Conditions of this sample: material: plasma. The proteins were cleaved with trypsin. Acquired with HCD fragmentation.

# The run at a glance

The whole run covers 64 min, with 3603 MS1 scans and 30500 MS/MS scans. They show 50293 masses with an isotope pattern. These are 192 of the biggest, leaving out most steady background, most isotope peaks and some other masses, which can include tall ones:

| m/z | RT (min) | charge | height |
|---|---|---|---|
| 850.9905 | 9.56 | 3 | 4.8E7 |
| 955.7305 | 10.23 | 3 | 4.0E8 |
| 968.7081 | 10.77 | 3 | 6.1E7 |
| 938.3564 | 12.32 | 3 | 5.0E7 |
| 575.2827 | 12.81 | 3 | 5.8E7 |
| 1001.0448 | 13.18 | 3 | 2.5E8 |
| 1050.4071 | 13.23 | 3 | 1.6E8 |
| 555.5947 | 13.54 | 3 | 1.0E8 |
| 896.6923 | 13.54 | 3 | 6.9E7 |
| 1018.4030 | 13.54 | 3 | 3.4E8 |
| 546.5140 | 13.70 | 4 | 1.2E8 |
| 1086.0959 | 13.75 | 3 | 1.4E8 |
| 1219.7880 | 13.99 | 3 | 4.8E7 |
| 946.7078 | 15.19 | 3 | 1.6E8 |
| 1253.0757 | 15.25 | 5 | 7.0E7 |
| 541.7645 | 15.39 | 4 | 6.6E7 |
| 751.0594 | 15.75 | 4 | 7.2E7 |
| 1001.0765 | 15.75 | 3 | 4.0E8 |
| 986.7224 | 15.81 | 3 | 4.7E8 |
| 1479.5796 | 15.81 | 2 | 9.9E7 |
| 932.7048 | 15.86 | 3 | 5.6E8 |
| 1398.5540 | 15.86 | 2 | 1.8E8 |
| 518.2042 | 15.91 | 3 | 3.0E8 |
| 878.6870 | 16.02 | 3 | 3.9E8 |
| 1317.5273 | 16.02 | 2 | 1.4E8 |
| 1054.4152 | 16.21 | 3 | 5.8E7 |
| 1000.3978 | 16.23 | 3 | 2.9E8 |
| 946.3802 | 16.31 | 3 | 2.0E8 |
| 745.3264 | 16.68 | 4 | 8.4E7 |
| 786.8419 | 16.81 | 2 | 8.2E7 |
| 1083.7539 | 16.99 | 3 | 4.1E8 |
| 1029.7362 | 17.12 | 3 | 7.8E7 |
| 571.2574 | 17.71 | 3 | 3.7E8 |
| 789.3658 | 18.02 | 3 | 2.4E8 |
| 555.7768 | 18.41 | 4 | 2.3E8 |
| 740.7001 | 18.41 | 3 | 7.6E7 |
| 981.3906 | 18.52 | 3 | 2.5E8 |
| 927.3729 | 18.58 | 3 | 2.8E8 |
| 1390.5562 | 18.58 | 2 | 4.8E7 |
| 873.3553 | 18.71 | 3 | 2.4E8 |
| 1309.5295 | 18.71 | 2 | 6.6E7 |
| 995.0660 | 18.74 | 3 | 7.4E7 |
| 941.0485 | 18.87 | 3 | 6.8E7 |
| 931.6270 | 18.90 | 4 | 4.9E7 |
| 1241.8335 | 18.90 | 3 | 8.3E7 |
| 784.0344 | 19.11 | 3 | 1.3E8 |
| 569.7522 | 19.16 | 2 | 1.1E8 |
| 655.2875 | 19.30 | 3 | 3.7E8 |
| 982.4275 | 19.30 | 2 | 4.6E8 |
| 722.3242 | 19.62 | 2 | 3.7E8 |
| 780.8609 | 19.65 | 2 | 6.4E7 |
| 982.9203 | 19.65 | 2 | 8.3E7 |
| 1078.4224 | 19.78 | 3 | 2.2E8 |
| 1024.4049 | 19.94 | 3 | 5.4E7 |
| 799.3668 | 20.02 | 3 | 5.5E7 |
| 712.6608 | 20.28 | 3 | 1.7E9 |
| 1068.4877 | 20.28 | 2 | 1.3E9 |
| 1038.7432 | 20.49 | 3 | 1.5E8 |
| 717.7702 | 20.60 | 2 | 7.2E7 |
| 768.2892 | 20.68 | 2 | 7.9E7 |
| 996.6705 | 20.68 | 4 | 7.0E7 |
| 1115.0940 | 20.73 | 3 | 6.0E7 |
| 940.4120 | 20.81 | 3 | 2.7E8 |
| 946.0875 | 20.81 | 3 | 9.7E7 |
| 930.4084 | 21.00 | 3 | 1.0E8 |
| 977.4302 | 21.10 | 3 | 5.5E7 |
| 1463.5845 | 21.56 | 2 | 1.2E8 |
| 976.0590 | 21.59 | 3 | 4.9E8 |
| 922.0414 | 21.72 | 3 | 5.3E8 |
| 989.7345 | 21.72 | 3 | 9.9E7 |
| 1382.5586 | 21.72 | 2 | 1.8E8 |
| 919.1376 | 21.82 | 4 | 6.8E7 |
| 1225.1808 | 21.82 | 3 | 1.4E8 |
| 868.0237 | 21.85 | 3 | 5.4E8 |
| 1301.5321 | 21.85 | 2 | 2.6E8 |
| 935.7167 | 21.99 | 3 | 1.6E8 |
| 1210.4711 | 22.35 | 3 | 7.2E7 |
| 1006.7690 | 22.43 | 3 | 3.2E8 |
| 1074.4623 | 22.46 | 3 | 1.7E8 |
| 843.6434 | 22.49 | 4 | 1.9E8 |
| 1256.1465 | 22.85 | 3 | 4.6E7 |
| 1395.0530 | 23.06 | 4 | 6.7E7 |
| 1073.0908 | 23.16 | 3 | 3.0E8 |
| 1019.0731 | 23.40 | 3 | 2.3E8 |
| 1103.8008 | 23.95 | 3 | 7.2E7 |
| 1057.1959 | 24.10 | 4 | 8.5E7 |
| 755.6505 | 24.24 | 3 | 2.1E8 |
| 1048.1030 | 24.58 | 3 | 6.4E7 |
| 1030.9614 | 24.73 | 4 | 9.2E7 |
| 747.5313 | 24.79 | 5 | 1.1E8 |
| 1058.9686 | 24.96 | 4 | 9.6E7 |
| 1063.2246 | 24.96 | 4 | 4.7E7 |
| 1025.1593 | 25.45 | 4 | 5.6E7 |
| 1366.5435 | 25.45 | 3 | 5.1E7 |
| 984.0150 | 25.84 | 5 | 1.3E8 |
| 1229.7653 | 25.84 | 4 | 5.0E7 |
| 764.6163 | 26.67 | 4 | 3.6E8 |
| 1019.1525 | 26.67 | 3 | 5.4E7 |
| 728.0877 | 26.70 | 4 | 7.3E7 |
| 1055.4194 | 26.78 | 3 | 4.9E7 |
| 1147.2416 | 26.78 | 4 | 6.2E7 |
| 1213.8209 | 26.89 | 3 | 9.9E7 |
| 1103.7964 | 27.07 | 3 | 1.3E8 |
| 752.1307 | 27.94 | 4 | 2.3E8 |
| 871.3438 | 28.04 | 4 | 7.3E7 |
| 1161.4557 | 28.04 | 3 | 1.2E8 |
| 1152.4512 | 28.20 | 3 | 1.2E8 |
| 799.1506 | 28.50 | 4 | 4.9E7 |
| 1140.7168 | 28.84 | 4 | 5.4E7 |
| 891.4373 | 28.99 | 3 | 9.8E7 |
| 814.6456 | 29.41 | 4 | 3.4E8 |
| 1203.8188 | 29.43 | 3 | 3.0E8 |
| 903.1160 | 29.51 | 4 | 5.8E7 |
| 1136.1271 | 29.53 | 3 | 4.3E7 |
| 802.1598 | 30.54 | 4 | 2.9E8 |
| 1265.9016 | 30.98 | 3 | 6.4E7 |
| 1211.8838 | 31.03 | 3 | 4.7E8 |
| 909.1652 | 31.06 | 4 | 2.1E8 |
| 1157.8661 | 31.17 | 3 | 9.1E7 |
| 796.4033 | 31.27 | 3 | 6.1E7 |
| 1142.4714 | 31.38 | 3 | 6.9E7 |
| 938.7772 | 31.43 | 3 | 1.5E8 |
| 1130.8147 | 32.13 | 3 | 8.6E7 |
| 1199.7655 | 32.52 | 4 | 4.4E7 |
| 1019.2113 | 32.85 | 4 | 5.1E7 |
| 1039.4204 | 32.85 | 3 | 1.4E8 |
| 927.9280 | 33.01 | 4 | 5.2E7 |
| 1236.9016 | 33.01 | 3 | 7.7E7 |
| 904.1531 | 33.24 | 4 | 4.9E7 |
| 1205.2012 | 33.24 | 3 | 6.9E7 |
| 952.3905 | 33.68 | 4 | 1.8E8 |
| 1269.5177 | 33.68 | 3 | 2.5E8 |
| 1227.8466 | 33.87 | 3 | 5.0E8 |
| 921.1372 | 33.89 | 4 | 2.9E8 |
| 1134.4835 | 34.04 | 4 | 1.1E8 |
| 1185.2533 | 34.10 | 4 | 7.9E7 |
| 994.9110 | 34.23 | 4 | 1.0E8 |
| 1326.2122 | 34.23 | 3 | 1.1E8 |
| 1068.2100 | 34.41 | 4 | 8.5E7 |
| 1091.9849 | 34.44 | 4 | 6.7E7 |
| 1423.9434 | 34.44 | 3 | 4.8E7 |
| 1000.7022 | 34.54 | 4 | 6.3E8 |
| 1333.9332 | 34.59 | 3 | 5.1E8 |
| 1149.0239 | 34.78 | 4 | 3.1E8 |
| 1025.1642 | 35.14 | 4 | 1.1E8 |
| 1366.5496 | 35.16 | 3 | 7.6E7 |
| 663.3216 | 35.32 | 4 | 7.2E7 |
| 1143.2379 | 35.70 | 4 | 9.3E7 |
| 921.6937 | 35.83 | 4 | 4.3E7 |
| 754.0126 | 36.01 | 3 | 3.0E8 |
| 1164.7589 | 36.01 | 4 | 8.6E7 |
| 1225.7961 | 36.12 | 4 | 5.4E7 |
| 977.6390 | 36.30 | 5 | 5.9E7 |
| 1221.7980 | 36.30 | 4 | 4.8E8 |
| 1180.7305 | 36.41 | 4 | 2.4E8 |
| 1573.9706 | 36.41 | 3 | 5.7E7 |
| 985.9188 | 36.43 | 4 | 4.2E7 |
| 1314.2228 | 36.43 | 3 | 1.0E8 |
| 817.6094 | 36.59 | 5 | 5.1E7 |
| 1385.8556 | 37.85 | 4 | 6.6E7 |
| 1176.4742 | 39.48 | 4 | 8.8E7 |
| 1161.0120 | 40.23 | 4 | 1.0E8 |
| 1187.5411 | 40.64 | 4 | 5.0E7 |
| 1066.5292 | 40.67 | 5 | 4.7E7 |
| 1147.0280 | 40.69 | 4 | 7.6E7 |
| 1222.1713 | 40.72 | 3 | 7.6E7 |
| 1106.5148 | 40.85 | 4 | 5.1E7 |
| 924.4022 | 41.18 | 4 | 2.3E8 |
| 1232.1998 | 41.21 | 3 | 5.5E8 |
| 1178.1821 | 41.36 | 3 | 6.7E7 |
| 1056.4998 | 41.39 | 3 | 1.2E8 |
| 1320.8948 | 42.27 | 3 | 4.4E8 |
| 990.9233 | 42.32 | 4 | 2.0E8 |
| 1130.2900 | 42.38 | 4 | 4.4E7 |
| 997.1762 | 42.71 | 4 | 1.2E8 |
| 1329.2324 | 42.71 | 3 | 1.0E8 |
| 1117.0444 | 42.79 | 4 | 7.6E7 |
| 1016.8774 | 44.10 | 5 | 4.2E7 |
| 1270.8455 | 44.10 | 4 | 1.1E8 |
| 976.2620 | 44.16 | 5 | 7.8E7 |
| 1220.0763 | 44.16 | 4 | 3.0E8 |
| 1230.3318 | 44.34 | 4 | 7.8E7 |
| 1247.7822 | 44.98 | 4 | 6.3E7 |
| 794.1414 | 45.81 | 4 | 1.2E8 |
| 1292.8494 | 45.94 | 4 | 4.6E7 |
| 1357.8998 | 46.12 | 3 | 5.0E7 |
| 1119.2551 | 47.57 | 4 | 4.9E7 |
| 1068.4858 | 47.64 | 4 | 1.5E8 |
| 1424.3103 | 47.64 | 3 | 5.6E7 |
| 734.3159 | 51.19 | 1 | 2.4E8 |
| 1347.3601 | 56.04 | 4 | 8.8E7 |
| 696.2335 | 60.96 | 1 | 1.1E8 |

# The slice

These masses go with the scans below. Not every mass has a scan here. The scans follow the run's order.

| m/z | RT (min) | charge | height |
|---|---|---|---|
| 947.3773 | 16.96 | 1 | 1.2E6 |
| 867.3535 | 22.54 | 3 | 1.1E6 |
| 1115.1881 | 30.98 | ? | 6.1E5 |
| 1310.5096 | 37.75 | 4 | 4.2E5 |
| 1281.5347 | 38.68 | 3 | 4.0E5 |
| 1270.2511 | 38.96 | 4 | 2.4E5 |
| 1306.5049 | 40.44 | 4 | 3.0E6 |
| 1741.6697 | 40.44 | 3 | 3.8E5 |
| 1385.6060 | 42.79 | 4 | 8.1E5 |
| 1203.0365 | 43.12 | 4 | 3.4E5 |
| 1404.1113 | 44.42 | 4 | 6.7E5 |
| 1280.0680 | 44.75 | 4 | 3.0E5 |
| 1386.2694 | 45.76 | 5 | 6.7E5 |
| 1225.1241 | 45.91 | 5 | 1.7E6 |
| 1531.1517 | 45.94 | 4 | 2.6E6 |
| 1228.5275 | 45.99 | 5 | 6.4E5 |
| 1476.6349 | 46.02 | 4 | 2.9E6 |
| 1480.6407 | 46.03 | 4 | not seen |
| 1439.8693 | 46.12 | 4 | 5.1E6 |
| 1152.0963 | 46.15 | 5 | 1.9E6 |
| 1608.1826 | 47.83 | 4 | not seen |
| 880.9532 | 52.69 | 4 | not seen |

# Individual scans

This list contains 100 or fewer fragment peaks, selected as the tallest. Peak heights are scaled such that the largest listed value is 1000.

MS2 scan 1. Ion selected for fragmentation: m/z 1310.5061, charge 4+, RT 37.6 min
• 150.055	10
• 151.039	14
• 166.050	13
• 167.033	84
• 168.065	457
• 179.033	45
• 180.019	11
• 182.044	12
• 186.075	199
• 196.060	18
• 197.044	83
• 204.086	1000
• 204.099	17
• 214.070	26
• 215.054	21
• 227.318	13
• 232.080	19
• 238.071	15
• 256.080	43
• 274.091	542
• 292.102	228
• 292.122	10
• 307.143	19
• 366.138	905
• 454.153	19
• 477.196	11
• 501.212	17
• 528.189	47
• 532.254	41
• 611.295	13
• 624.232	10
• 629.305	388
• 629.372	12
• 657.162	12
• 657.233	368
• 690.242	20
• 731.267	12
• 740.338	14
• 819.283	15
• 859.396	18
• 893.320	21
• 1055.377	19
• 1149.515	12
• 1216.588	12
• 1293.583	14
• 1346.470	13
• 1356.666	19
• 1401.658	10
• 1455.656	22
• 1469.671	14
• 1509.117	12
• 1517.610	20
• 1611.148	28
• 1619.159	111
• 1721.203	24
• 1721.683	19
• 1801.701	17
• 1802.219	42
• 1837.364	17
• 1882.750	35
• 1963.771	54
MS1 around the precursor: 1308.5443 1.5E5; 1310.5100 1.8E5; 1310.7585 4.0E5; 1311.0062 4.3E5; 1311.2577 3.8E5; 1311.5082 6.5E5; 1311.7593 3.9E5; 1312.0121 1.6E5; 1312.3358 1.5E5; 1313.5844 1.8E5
Peak annotations: 168.065 oxonium HexNAc-2H2O, 186.075 oxonium HexNAc-H2O, 204.086 oxonium HexNAc, 274.091 oxonium NeuAc-H2O, 292.102 oxonium NeuAc, 307.143 y2, 366.138 oxonium HexHexNAc, 477.196 b4, 528.189 oxonium Hex2HexNAc, 532.254 y4, 624.232 b5, 629.305 y5, 657.233 oxonium HexHexNAcNeuAc, 740.338 y6-H2O, 859.396 y7, 1517.610 Y0²⁺, 1619.159 Y1²⁺, 1882.750 Y4²⁺, 1963.771 Y5²⁺
Shortlist:
- SPYEM[+15.9949]FGDEEVMC[+57.0215]LNGN[+2204.7724]WTEPPQC[+57.0215]K, 90%

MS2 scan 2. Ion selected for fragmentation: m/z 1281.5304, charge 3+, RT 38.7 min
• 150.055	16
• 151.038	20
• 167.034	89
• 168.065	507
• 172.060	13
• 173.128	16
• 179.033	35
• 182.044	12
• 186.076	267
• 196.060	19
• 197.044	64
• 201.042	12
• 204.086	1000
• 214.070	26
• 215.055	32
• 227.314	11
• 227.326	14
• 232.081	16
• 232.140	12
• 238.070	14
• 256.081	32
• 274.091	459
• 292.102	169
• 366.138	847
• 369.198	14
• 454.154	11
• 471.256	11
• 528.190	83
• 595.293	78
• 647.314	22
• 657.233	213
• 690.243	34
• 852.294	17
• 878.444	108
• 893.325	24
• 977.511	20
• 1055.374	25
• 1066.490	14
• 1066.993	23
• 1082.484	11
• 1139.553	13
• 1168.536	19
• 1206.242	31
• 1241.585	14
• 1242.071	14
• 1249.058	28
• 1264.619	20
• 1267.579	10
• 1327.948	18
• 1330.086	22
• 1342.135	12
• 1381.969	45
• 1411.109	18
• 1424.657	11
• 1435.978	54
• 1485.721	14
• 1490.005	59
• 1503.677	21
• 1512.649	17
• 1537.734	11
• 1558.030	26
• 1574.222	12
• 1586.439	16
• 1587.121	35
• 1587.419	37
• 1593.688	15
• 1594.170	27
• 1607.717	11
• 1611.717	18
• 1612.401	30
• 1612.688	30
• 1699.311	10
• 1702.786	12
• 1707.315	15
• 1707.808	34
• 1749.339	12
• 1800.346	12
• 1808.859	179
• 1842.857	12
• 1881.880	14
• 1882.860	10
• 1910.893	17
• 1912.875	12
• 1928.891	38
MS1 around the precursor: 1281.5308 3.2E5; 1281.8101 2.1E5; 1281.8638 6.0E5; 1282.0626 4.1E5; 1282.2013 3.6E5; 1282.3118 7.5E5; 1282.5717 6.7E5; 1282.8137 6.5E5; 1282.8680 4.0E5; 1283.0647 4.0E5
Peak annotations: 168.065 oxonium HexNAc-2H2O, 186.076 oxonium HexNAc-H2O, 204.086 oxonium HexNAc, 274.091 oxonium NeuAc-H2O, 292.102 oxonium NeuAc, 366.138 oxonium HexHexNAc, 528.190 oxonium Hex2HexNAc, 647.314 y5, 657.233 oxonium HexHexNAcNeuAc, 1066.490 Y1²⁺, 1066.993 Y1²⁺ iso1, 1082.484 b9, 1249.058 Y3²⁺, 1267.579 y10, 1330.086 Y4²⁺, 1411.109 Y5²⁺, 1485.721 y12, 1928.891 Y0
Shortlist:
- N[+1913.6770]LTDFAEQYSIQDWAK, 90%

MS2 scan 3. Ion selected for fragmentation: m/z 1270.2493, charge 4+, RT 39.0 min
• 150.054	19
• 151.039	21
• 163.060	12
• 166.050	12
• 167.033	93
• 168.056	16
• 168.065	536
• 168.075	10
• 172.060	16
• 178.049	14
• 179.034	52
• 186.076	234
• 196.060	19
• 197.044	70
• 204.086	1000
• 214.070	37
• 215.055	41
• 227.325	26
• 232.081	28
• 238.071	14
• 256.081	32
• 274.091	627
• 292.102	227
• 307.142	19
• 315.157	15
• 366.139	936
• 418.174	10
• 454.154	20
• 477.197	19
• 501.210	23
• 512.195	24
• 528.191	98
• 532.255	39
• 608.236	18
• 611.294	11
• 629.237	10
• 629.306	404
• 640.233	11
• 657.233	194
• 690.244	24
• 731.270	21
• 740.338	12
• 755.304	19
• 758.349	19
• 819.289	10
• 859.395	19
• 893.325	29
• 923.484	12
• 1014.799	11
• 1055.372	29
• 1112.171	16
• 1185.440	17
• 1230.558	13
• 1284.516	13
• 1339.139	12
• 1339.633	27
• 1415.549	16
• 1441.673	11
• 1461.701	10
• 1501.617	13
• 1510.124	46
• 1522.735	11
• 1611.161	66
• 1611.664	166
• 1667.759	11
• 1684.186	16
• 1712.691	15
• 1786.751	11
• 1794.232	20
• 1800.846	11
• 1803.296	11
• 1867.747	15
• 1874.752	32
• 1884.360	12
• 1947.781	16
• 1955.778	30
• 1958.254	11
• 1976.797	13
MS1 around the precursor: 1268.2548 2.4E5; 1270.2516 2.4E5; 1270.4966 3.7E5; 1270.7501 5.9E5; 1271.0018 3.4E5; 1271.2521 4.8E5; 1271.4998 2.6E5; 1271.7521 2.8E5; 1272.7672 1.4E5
Peak annotations: 168.065 oxonium HexNAc-2H2O, 186.076 oxonium HexNAc-H2O, 204.086 oxonium HexNAc, 274.091 oxonium NeuAc-H2O, 292.102 oxonium NeuAc, 307.142 y2, 315.157 y5²⁺, 366.139 oxonium HexHexNAc, 418.174 y3-NH3, 477.197 b4, 512.195 oxonium HexHexNAcFuc, 528.191 oxonium Hex2HexNAc, 532.255 y4, 608.236 b5, 629.306 y5, 657.233 oxonium HexHexNAcNeuAc, 740.338 y6-H2O, 755.304 b6, 758.349 y6, 859.395 y7, 1185.440 b10, 1284.516 b11, 1415.549 b12, 1611.161 Y1²⁺, 1611.664 Y1²⁺ iso1, 1684.186 Y1+Fuc²⁺, 1712.691 Y2²⁺, 1874.752 Y4²⁺
Shortlist:
- SPYEMFGDEEVMC[+57.0215]LNGN[+2059.7349]WTEPPQC[+57.0215]K, 90%

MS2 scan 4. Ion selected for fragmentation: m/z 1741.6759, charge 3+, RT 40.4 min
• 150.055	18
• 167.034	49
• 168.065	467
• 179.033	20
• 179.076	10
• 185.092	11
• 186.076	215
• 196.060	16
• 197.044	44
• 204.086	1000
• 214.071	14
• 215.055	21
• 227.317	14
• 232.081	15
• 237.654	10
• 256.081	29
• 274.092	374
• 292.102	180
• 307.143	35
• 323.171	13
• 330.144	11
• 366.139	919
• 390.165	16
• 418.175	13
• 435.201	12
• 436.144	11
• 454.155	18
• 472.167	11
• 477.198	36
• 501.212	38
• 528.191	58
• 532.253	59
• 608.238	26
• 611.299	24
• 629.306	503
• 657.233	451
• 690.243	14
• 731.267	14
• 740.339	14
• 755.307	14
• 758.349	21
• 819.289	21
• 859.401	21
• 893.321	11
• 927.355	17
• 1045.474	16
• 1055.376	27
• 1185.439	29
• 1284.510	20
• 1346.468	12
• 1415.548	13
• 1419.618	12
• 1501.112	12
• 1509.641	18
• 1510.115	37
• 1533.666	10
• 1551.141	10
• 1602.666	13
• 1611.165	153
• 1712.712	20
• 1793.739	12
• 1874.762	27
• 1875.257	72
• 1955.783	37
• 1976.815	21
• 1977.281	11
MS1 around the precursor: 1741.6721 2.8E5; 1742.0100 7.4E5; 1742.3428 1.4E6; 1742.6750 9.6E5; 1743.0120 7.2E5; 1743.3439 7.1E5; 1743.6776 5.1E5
Peak annotations: 168.065 oxonium HexNAc-2H2O, 185.092 b2, 186.076 oxonium HexNAc-H2O, 204.086 oxonium HexNAc, 274.092 oxonium NeuAc-H2O, 292.102 oxonium NeuAc, 307.143 y2, 323.171 int PPQ, 330.144 b3-H2O, 366.139 oxonium HexHexNAc, 390.165 int PYE, 418.175 y3-NH3, 435.201 y3, 477.198 b4, 528.191 oxonium Hex2HexNAc, 532.253 y4, 608.238 b5, 629.306 y5, 657.233 oxonium HexHexNAcNeuAc, 740.339 y6-H2O, 755.307 b6, 758.349 y6, 859.401 y7, 927.355 b8, 1045.474 y8, 1185.439 b10, 1284.510 b11, 1415.548 b12, 1611.165 Y1²⁺, 1712.712 Y2²⁺, 1793.739 Y3²⁺, 1874.762 Y4²⁺, 1875.257 Y4²⁺ iso1
Shortlist:
- SPYEMFGDEEVMC[+57.0215]LNGN[+2204.7724]WTEPPQC[+57.0215]K, 90%

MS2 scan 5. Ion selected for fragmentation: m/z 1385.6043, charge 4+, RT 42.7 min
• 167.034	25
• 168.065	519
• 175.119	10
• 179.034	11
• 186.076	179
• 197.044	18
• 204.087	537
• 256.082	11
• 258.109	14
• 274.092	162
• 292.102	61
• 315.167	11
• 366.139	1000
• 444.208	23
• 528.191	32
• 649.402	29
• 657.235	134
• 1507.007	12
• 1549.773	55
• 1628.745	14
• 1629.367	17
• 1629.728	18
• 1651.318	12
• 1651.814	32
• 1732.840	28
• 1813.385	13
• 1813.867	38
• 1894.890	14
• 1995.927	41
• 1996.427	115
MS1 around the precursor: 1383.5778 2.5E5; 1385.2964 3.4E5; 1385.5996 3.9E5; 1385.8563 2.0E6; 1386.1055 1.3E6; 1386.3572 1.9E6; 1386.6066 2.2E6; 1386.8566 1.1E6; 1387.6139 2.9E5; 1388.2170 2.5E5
Peak annotations: none
Shortlist: unknown

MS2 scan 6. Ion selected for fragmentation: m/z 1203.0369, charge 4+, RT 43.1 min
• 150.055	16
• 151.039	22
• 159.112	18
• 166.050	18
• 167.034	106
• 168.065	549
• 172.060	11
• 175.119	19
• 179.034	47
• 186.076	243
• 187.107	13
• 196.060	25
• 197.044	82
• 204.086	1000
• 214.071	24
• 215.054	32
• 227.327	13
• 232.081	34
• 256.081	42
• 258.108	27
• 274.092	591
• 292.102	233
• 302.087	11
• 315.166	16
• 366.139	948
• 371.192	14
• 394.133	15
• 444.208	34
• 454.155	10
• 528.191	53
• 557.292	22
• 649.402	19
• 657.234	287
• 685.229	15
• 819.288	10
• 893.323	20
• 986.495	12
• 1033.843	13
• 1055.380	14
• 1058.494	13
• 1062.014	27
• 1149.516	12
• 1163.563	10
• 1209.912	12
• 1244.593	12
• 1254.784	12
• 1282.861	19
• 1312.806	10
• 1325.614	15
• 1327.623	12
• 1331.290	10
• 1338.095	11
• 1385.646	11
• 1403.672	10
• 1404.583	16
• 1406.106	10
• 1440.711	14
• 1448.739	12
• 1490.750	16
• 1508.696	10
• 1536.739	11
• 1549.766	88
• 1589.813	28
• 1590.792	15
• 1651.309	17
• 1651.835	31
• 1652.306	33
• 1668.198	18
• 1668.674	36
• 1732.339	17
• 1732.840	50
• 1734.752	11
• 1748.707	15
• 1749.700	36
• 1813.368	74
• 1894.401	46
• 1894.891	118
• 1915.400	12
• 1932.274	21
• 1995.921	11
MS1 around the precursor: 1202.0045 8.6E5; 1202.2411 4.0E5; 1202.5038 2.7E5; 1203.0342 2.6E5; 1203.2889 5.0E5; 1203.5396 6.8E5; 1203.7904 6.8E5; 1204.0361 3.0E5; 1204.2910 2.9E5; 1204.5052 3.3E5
Peak annotations: 159.112 a2, 168.065 oxonium HexNAc-2H2O, 175.119 y1, 186.076 oxonium HexNAc-H2O, 187.107 b2, 204.086 oxonium HexNAc, 258.108 int QE, 274.092 oxonium NeuAc-H2O, 292.102 oxonium NeuAc, 315.166 b3, 366.139 oxonium HexHexNAc, 371.192 int QEI, 444.208 b4, 528.191 oxonium Hex2HexNAc, 557.292 b5, 649.402 y5, 657.234 oxonium HexHexNAcNeuAc, 986.495 b9-H2O, 1549.766 Y1²⁺, 1651.309 Y2²⁺, 1732.339 Y3²⁺, 1732.840 Y3²⁺ iso1, 1813.368 Y4²⁺, 1894.401 Y5²⁺, 1894.891 Y5²⁺ iso1
Shortlist:
- SVQEIQATFFYFTPN[+1913.6770]KTEDTIFLR, 90%

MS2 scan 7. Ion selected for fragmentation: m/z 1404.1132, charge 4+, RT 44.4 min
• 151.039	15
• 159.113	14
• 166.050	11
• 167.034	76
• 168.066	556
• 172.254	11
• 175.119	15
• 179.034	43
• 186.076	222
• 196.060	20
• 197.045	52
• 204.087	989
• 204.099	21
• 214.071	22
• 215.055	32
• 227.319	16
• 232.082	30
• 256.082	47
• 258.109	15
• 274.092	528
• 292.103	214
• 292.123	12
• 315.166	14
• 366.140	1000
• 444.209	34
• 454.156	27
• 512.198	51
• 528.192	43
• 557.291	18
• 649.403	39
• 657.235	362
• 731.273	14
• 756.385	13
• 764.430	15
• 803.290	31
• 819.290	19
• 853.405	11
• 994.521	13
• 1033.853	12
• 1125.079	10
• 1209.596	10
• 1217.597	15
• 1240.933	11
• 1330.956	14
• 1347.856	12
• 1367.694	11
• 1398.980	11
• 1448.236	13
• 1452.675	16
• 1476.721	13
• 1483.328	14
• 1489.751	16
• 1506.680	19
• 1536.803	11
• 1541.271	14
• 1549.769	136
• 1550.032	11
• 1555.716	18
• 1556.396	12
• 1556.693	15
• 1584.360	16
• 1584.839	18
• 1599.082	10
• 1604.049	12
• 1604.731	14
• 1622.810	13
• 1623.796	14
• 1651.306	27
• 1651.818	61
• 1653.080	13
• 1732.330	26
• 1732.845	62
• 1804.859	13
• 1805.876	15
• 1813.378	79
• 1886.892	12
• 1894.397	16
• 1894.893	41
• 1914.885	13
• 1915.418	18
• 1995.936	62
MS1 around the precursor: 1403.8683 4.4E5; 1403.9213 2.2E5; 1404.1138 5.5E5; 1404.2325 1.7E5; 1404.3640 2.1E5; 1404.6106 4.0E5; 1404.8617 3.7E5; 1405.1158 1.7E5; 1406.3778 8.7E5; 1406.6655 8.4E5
Peak annotations: 159.113 a2, 168.066 oxonium HexNAc-2H2O, 175.119 y1, 186.076 oxonium HexNAc-H2O, 204.087 oxonium HexNAc, 258.109 int QE, 274.092 oxonium NeuAc-H2O, 292.103 oxonium NeuAc, 315.166 b3, 366.140 oxonium HexHexNAc, 444.209 b4, 512.198 oxonium HexHexNAcFuc, 528.192 oxonium Hex2HexNAc, 557.291 b5, 649.403 y5, 657.235 oxonium HexHexNAcNeuAc, 756.385 b7, 764.430 y6, 994.521 y8, 1448.236 Y0²⁺, 1549.769 Y1²⁺, 1622.810 Y1+Fuc²⁺, 1651.306 Y2²⁺, 1651.818 Y2²⁺ iso1, 1732.330 Y3²⁺, 1732.845 Y3²⁺ iso1, 1813.378 Y4²⁺, 1894.397 Y5²⁺, 1894.893 Y5²⁺ iso1
Shortlist:
- SVQEIQATFFYFTPN[+2715.9626]KTEDTIFLR at M+2, 90%

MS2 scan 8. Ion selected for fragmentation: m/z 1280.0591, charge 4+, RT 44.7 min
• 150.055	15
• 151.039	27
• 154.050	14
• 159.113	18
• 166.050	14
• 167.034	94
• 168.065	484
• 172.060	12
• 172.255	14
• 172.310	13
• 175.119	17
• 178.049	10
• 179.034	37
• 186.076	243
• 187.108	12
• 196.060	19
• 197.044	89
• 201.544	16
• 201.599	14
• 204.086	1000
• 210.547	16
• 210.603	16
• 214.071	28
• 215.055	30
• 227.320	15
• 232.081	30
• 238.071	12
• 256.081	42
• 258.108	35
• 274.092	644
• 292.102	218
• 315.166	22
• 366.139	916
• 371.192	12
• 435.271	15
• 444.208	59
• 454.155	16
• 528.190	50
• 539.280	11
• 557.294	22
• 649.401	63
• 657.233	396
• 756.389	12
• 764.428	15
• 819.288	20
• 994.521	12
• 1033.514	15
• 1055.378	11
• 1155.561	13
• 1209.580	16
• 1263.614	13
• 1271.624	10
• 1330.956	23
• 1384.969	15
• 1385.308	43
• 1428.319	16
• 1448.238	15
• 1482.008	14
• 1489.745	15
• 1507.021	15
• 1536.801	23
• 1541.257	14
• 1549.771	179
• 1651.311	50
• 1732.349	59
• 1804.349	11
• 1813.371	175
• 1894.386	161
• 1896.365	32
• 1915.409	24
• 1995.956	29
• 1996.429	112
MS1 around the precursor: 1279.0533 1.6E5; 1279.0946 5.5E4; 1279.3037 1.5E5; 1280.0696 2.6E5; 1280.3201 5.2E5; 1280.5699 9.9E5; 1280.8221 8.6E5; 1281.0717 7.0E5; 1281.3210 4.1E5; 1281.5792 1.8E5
Peak annotations: 159.113 a2, 168.065 oxonium HexNAc-2H2O, 175.119 y1, 186.076 oxonium HexNAc-H2O, 187.108 b2, 204.086 oxonium HexNAc, 258.108 int QE, 274.092 oxonium NeuAc-H2O, 292.102 oxonium NeuAc, 315.166 b3, 366.139 oxonium HexHexNAc, 371.192 int QEI, 435.271 y3, 444.208 b4, 528.190 oxonium Hex2HexNAc, 539.280 b5-H2O, 557.294 b5, 649.401 y5, 657.233 oxonium HexHexNAcNeuAc, 756.389 b7, 764.428 y6, 994.521 y8, 1033.514 Y1³⁺, 1448.238 Y0²⁺, 1549.771 Y1²⁺, 1651.311 Y2²⁺, 1732.349 Y3²⁺, 1813.371 Y4²⁺, 1894.386 Y5²⁺
Shortlist:
- SVQEIQATFFYFTPNKTEDTIFLR carrying about 2222 Da of N-glycan of unsettled composition, 90%

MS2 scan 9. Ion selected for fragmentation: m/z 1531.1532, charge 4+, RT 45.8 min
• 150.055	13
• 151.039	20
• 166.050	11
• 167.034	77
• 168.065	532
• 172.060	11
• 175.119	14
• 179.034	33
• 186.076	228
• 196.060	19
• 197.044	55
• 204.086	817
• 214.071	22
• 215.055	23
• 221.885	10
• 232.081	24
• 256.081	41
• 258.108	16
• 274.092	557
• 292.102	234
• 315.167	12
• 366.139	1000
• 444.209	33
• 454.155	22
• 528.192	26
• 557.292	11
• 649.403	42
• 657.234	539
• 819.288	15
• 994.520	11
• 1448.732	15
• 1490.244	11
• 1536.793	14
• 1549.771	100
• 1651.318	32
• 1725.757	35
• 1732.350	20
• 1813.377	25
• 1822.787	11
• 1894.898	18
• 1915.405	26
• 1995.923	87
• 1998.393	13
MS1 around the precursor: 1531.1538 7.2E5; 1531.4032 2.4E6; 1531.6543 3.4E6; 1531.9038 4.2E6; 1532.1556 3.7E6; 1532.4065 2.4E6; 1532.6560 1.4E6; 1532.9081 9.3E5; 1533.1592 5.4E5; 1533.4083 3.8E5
Peak annotations: 168.065 oxonium HexNAc-2H2O, 175.119 y1, 186.076 oxonium HexNAc-H2O, 204.086 oxonium HexNAc, 258.108 int QE, 274.092 oxonium NeuAc-H2O, 292.102 oxonium NeuAc, 315.167 b3, 366.139 oxonium HexHexNAc, 444.209 b4, 528.192 oxonium Hex2HexNAc, 557.292 b5, 649.403 y5, 657.234 oxonium HexHexNAcNeuAc, 994.520 y8, 1549.771 Y1²⁺, 1651.318 Y2²⁺, 1732.350 Y3²⁺, 1813.377 Y4²⁺
Shortlist:
- SVQEIQATFFYFTPN[+3226.1323]KTEDTIFLR, 90%

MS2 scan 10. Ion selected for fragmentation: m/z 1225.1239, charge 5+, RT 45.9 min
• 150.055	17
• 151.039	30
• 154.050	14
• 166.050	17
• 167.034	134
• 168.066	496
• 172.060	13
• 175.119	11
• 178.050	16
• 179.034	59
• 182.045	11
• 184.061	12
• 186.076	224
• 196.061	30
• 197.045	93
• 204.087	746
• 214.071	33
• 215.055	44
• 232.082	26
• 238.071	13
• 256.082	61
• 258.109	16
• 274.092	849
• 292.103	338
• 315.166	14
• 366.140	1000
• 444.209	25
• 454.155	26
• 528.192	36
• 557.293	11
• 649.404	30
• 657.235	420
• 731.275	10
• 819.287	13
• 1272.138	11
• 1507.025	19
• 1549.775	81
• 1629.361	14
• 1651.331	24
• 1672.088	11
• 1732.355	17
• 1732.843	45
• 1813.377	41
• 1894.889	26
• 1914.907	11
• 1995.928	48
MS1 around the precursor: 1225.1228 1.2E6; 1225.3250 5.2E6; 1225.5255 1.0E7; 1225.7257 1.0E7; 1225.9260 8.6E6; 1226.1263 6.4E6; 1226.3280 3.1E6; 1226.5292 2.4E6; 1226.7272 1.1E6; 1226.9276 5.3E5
Peak annotations: 168.066 oxonium HexNAc-2H2O, 175.119 y1, 186.076 oxonium HexNAc-H2O, 204.087 oxonium HexNAc, 258.109 int QE, 274.092 oxonium NeuAc-H2O, 292.103 oxonium NeuAc, 315.166 b3, 366.140 oxonium HexHexNAc, 444.209 b4, 528.192 oxonium Hex2HexNAc, 557.293 b5, 649.404 y5, 657.235 oxonium HexHexNAcNeuAc, 1549.775 Y1²⁺, 1813.377 Y4²⁺
Shortlist:
- SVQEIQATFFYFTPN[+3226.1323]KTEDTIFLR, 90%

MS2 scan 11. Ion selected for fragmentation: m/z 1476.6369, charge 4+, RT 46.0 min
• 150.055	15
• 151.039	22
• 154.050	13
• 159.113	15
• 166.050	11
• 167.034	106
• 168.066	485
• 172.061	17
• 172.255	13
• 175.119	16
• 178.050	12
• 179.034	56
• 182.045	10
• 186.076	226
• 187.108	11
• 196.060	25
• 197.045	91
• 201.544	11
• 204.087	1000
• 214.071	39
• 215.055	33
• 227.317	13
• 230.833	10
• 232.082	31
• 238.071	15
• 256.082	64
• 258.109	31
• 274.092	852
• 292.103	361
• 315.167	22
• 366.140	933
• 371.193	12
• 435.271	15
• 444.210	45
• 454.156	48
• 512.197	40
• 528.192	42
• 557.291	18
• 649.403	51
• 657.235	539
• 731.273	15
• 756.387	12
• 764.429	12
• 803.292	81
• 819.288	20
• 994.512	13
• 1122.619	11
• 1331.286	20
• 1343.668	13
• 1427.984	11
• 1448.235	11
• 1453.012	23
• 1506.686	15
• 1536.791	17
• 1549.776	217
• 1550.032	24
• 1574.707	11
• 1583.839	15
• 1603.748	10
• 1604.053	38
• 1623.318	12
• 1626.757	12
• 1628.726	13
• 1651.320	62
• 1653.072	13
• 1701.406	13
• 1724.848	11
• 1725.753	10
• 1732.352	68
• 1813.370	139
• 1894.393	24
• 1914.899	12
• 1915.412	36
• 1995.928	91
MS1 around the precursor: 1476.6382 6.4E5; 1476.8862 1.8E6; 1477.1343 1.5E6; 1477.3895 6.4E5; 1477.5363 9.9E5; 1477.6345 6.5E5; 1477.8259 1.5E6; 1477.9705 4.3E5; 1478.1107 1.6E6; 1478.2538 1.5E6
Peak annotations: 159.113 a2, 168.066 oxonium HexNAc-2H2O, 175.119 y1, 186.076 oxonium HexNAc-H2O, 187.108 b2, 204.087 oxonium HexNAc, 258.109 int QE, 274.092 oxonium NeuAc-H2O, 292.103 oxonium NeuAc, 315.167 b3, 366.140 oxonium HexHexNAc, 371.193 int QEI, 435.271 y3, 444.210 b4, 512.197 oxonium HexHexNAcFuc, 528.192 oxonium Hex2HexNAc, 557.291 b5, 649.403 y5, 657.235 oxonium HexHexNAcNeuAc, 756.387 b7, 764.429 y6, 994.512 y8, 1122.619 y9, 1448.235 Y0²⁺, 1549.776 Y1²⁺, 1651.320 Y2²⁺, 1732.352 Y3²⁺, 1813.370 Y4²⁺, 1894.393 Y5²⁺
Shortlist:
- SVQEIQATFFYFTPN[+3007.0580]KTEDTIFLR at M+1, 90%

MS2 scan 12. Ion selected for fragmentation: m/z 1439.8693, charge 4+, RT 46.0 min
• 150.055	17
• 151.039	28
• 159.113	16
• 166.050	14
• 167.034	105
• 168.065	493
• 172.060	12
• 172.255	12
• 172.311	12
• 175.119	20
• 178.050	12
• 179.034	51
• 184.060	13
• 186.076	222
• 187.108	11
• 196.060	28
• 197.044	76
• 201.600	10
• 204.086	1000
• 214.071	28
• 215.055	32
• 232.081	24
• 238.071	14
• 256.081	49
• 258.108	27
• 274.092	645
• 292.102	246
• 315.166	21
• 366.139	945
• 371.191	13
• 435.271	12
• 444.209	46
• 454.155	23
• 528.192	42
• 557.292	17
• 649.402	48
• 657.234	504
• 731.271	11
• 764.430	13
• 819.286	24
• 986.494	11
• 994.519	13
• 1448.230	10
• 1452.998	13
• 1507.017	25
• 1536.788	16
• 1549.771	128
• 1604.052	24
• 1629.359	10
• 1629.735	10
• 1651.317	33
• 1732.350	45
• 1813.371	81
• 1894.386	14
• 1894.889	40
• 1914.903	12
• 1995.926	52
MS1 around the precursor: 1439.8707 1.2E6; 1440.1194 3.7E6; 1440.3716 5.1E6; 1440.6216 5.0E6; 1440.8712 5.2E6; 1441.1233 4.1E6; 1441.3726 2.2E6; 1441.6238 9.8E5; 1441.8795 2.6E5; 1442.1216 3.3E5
Peak annotations: 159.113 a2, 168.065 oxonium HexNAc-2H2O, 175.119 y1, 186.076 oxonium HexNAc-H2O, 187.108 b2, 204.086 oxonium HexNAc, 258.108 int QE, 274.092 oxonium NeuAc-H2O, 292.102 oxonium NeuAc, 315.166 b3, 366.139 oxonium HexHexNAc, 371.191 int QEI, 435.271 y3, 444.209 b4, 528.192 oxonium Hex2HexNAc, 557.292 b5, 649.402 y5, 657.234 oxonium HexHexNAcNeuAc, 764.430 y6, 986.494 b9-H2O, 994.519 y8, 1448.230 Y0²⁺, 1549.771 Y1²⁺, 1651.317 Y2²⁺, 1732.350 Y3²⁺, 1813.371 Y4²⁺, 1894.386 Y5²⁺, 1894.889 Y5²⁺ iso1
Shortlist:
- SVQEIQATFFYFTPN[+2861.0001]KTEDTIFLR, 90%

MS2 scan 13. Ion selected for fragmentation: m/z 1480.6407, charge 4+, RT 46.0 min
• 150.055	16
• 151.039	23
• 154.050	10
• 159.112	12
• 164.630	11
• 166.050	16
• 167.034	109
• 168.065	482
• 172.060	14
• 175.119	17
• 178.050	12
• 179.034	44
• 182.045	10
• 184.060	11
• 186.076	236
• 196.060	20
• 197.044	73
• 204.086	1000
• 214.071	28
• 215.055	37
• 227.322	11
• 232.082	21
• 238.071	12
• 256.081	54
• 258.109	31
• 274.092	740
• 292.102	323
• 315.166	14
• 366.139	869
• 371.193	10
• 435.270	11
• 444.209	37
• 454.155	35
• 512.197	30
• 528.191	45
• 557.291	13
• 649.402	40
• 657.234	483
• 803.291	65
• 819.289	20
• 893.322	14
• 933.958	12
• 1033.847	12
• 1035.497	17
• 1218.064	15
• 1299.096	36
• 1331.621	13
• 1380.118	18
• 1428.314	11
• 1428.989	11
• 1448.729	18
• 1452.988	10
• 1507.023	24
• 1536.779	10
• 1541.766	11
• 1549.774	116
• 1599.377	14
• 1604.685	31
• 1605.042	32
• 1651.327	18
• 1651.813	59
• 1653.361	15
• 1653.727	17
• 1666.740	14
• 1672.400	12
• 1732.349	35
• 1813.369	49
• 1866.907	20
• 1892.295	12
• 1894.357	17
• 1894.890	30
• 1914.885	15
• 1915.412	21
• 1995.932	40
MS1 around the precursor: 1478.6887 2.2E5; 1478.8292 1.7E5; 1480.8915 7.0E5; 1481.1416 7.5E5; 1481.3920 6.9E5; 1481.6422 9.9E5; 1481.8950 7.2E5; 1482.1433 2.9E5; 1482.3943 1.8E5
Peak annotations: 159.112 a2, 168.065 oxonium HexNAc-2H2O, 175.119 y1, 186.076 oxonium HexNAc-H2O, 204.086 oxonium HexNAc, 258.109 int QE, 274.092 oxonium NeuAc-H2O, 292.102 oxonium NeuAc, 315.166 b3, 366.139 oxonium HexHexNAc, 371.193 int QEI, 435.270 y3, 444.209 b4, 512.197 oxonium HexHexNAcFuc, 528.191 oxonium Hex2HexNAc, 557.291 b5, 649.402 y5, 657.234 oxonium HexHexNAcNeuAc, 1549.774 Y1²⁺, 1732.349 Y3²⁺, 1813.369 Y4²⁺
Shortlist:
- SVQEIQATFFYFTPNKTEDTIFLR carrying about 3024 Da of N-glycan of unsettled composition, 90%

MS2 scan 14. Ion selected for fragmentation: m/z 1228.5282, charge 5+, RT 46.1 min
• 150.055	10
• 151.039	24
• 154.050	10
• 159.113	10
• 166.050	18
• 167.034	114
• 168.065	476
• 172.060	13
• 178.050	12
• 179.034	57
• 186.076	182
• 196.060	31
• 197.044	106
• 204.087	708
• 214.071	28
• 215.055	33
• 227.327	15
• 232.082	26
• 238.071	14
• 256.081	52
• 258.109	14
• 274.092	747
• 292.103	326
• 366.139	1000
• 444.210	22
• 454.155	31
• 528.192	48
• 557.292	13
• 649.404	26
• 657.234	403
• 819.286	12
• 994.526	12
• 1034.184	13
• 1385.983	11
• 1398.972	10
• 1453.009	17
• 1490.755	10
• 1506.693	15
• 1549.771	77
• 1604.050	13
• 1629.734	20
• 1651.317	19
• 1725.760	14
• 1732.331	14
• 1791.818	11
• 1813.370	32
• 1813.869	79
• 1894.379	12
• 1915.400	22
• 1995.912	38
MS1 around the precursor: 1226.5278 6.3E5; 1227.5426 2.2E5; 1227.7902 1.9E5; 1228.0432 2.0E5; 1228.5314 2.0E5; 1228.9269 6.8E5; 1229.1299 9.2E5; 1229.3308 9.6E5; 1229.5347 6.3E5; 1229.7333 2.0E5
Peak annotations: none
Shortlist: unidentified

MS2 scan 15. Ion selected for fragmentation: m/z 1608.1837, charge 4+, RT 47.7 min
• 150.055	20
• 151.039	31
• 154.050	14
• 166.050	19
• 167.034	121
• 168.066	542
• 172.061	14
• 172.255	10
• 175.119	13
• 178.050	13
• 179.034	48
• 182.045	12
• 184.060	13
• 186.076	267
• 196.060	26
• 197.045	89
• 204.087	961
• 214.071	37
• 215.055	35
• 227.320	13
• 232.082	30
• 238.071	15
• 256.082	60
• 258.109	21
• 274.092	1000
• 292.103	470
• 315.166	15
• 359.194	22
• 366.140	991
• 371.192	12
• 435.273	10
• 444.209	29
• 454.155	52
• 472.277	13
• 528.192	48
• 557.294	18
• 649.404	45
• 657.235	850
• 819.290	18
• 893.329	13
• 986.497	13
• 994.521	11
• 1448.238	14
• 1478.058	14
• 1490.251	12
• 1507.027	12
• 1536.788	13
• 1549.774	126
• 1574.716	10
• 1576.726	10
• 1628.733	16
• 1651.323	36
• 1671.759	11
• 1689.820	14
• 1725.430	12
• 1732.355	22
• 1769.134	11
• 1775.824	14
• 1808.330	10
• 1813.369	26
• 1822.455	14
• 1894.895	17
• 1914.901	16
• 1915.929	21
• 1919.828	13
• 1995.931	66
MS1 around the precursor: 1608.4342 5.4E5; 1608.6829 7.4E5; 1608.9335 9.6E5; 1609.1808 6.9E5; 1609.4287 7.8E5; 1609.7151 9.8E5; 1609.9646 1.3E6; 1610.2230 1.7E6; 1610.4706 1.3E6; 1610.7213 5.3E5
Peak annotations: 168.066 oxonium HexNAc-2H2O, 175.119 y1, 186.076 oxonium HexNAc-H2O, 204.087 oxonium HexNAc, 258.109 int QE, 274.092 oxonium NeuAc-H2O, 292.103 oxonium NeuAc, 315.166 b3, 359.194 int KTE, 366.140 oxonium HexHexNAc, 371.192 int QEI, 435.273 y3, 444.209 b4, 528.192 oxonium Hex2HexNAc, 557.294 b5, 649.404 y5, 657.235 oxonium HexHexNAcNeuAc, 986.497 b9-H2O, 994.521 y8, 1448.238 Y0²⁺, 1549.774 Y1²⁺, 1651.323 Y2²⁺, 1813.369 Y4²⁺
Shortlist:
- SVQEIQATFFYFTPNKTEDTIFLR plus an N-glycan near 3534 Da; its composition is open, 90%

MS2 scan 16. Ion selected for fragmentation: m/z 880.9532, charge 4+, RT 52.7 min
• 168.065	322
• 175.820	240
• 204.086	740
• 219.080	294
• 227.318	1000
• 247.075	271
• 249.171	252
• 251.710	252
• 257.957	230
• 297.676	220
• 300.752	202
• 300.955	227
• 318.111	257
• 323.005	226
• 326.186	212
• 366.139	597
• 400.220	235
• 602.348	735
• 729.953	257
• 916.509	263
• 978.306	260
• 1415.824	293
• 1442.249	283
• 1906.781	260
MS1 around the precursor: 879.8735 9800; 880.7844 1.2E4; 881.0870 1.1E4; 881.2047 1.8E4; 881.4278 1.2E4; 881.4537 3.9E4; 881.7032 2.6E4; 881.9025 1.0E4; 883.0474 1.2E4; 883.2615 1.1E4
Peak annotations: 219.080 a2, 247.075 b2, 318.111 b3, 602.348 y6, 916.509 y9
Shortlist:
- DMALTAFVLISLQEAKDIC[+57.0215]EEQVNSLPGSITK, 60%
- another sequence or form, 40%

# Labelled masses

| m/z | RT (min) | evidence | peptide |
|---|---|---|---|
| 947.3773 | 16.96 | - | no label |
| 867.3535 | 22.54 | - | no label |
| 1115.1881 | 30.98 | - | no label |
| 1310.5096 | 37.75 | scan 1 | SPYEM[+15.9949]FGDEEVMC[+57.0215]LNGN[+2204.7724]WTEPPQC[+57.0215]K |
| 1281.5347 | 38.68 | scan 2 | N[+1913.6770]LTDFAEQYSIQDWAK |
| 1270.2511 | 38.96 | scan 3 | SPYEMFGDEEVMC[+57.0215]LNGN[+2059.7349]WTEPPQC[+57.0215]K |
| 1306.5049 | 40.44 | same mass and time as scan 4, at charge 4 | SPYEMFGDEEVMC[+57.0215]LNGN[+2204.7724]WTEPPQC[+57.0215]K |
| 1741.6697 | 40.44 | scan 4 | SPYEMFGDEEVMC[+57.0215]LNGN[+2204.7724]WTEPPQC[+57.0215]K |
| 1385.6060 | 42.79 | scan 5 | no label |
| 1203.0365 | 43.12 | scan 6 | SVQEIQATFFYFTPN[+1913.6770]KTEDTIFLR |
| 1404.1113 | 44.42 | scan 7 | SVQEIQATFFYFTPN[+2715.9626]KTEDTIFLR at M+2 |
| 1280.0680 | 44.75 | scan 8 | SVQEIQATFFYFTPNKTEDTIFLR plus an N-glycan near 2222 Da; its composition is open |
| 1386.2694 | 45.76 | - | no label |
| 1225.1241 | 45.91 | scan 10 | SVQEIQATFFYFTPN[+3226.1323]KTEDTIFLR |
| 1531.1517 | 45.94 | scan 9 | SVQEIQATFFYFTPN[+3226.1323]KTEDTIFLR |
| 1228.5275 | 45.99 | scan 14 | no label |
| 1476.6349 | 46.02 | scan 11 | SVQEIQATFFYFTPN[+3007.0580]KTEDTIFLR at M+1 |
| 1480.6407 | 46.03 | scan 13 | SVQEIQATFFYFTPNKTEDTIFLR, glycosylated (about 3024 Da of glycan, composition uncertain) |
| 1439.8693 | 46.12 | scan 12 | SVQEIQATFFYFTPN[+2861.0001]KTEDTIFLR |
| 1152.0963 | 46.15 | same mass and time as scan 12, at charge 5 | SVQEIQATFFYFTPN[+2861.0001]KTEDTIFLR |
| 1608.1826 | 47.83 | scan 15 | SVQEIQATFFYFTPNKTEDTIFLR with an N-glycan of about 3534 Da, composition not settled |
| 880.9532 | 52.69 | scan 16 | DMALTAFVLISLQEAKDIC[+57.0215]EEQVNSLPGSITK (uncertain) |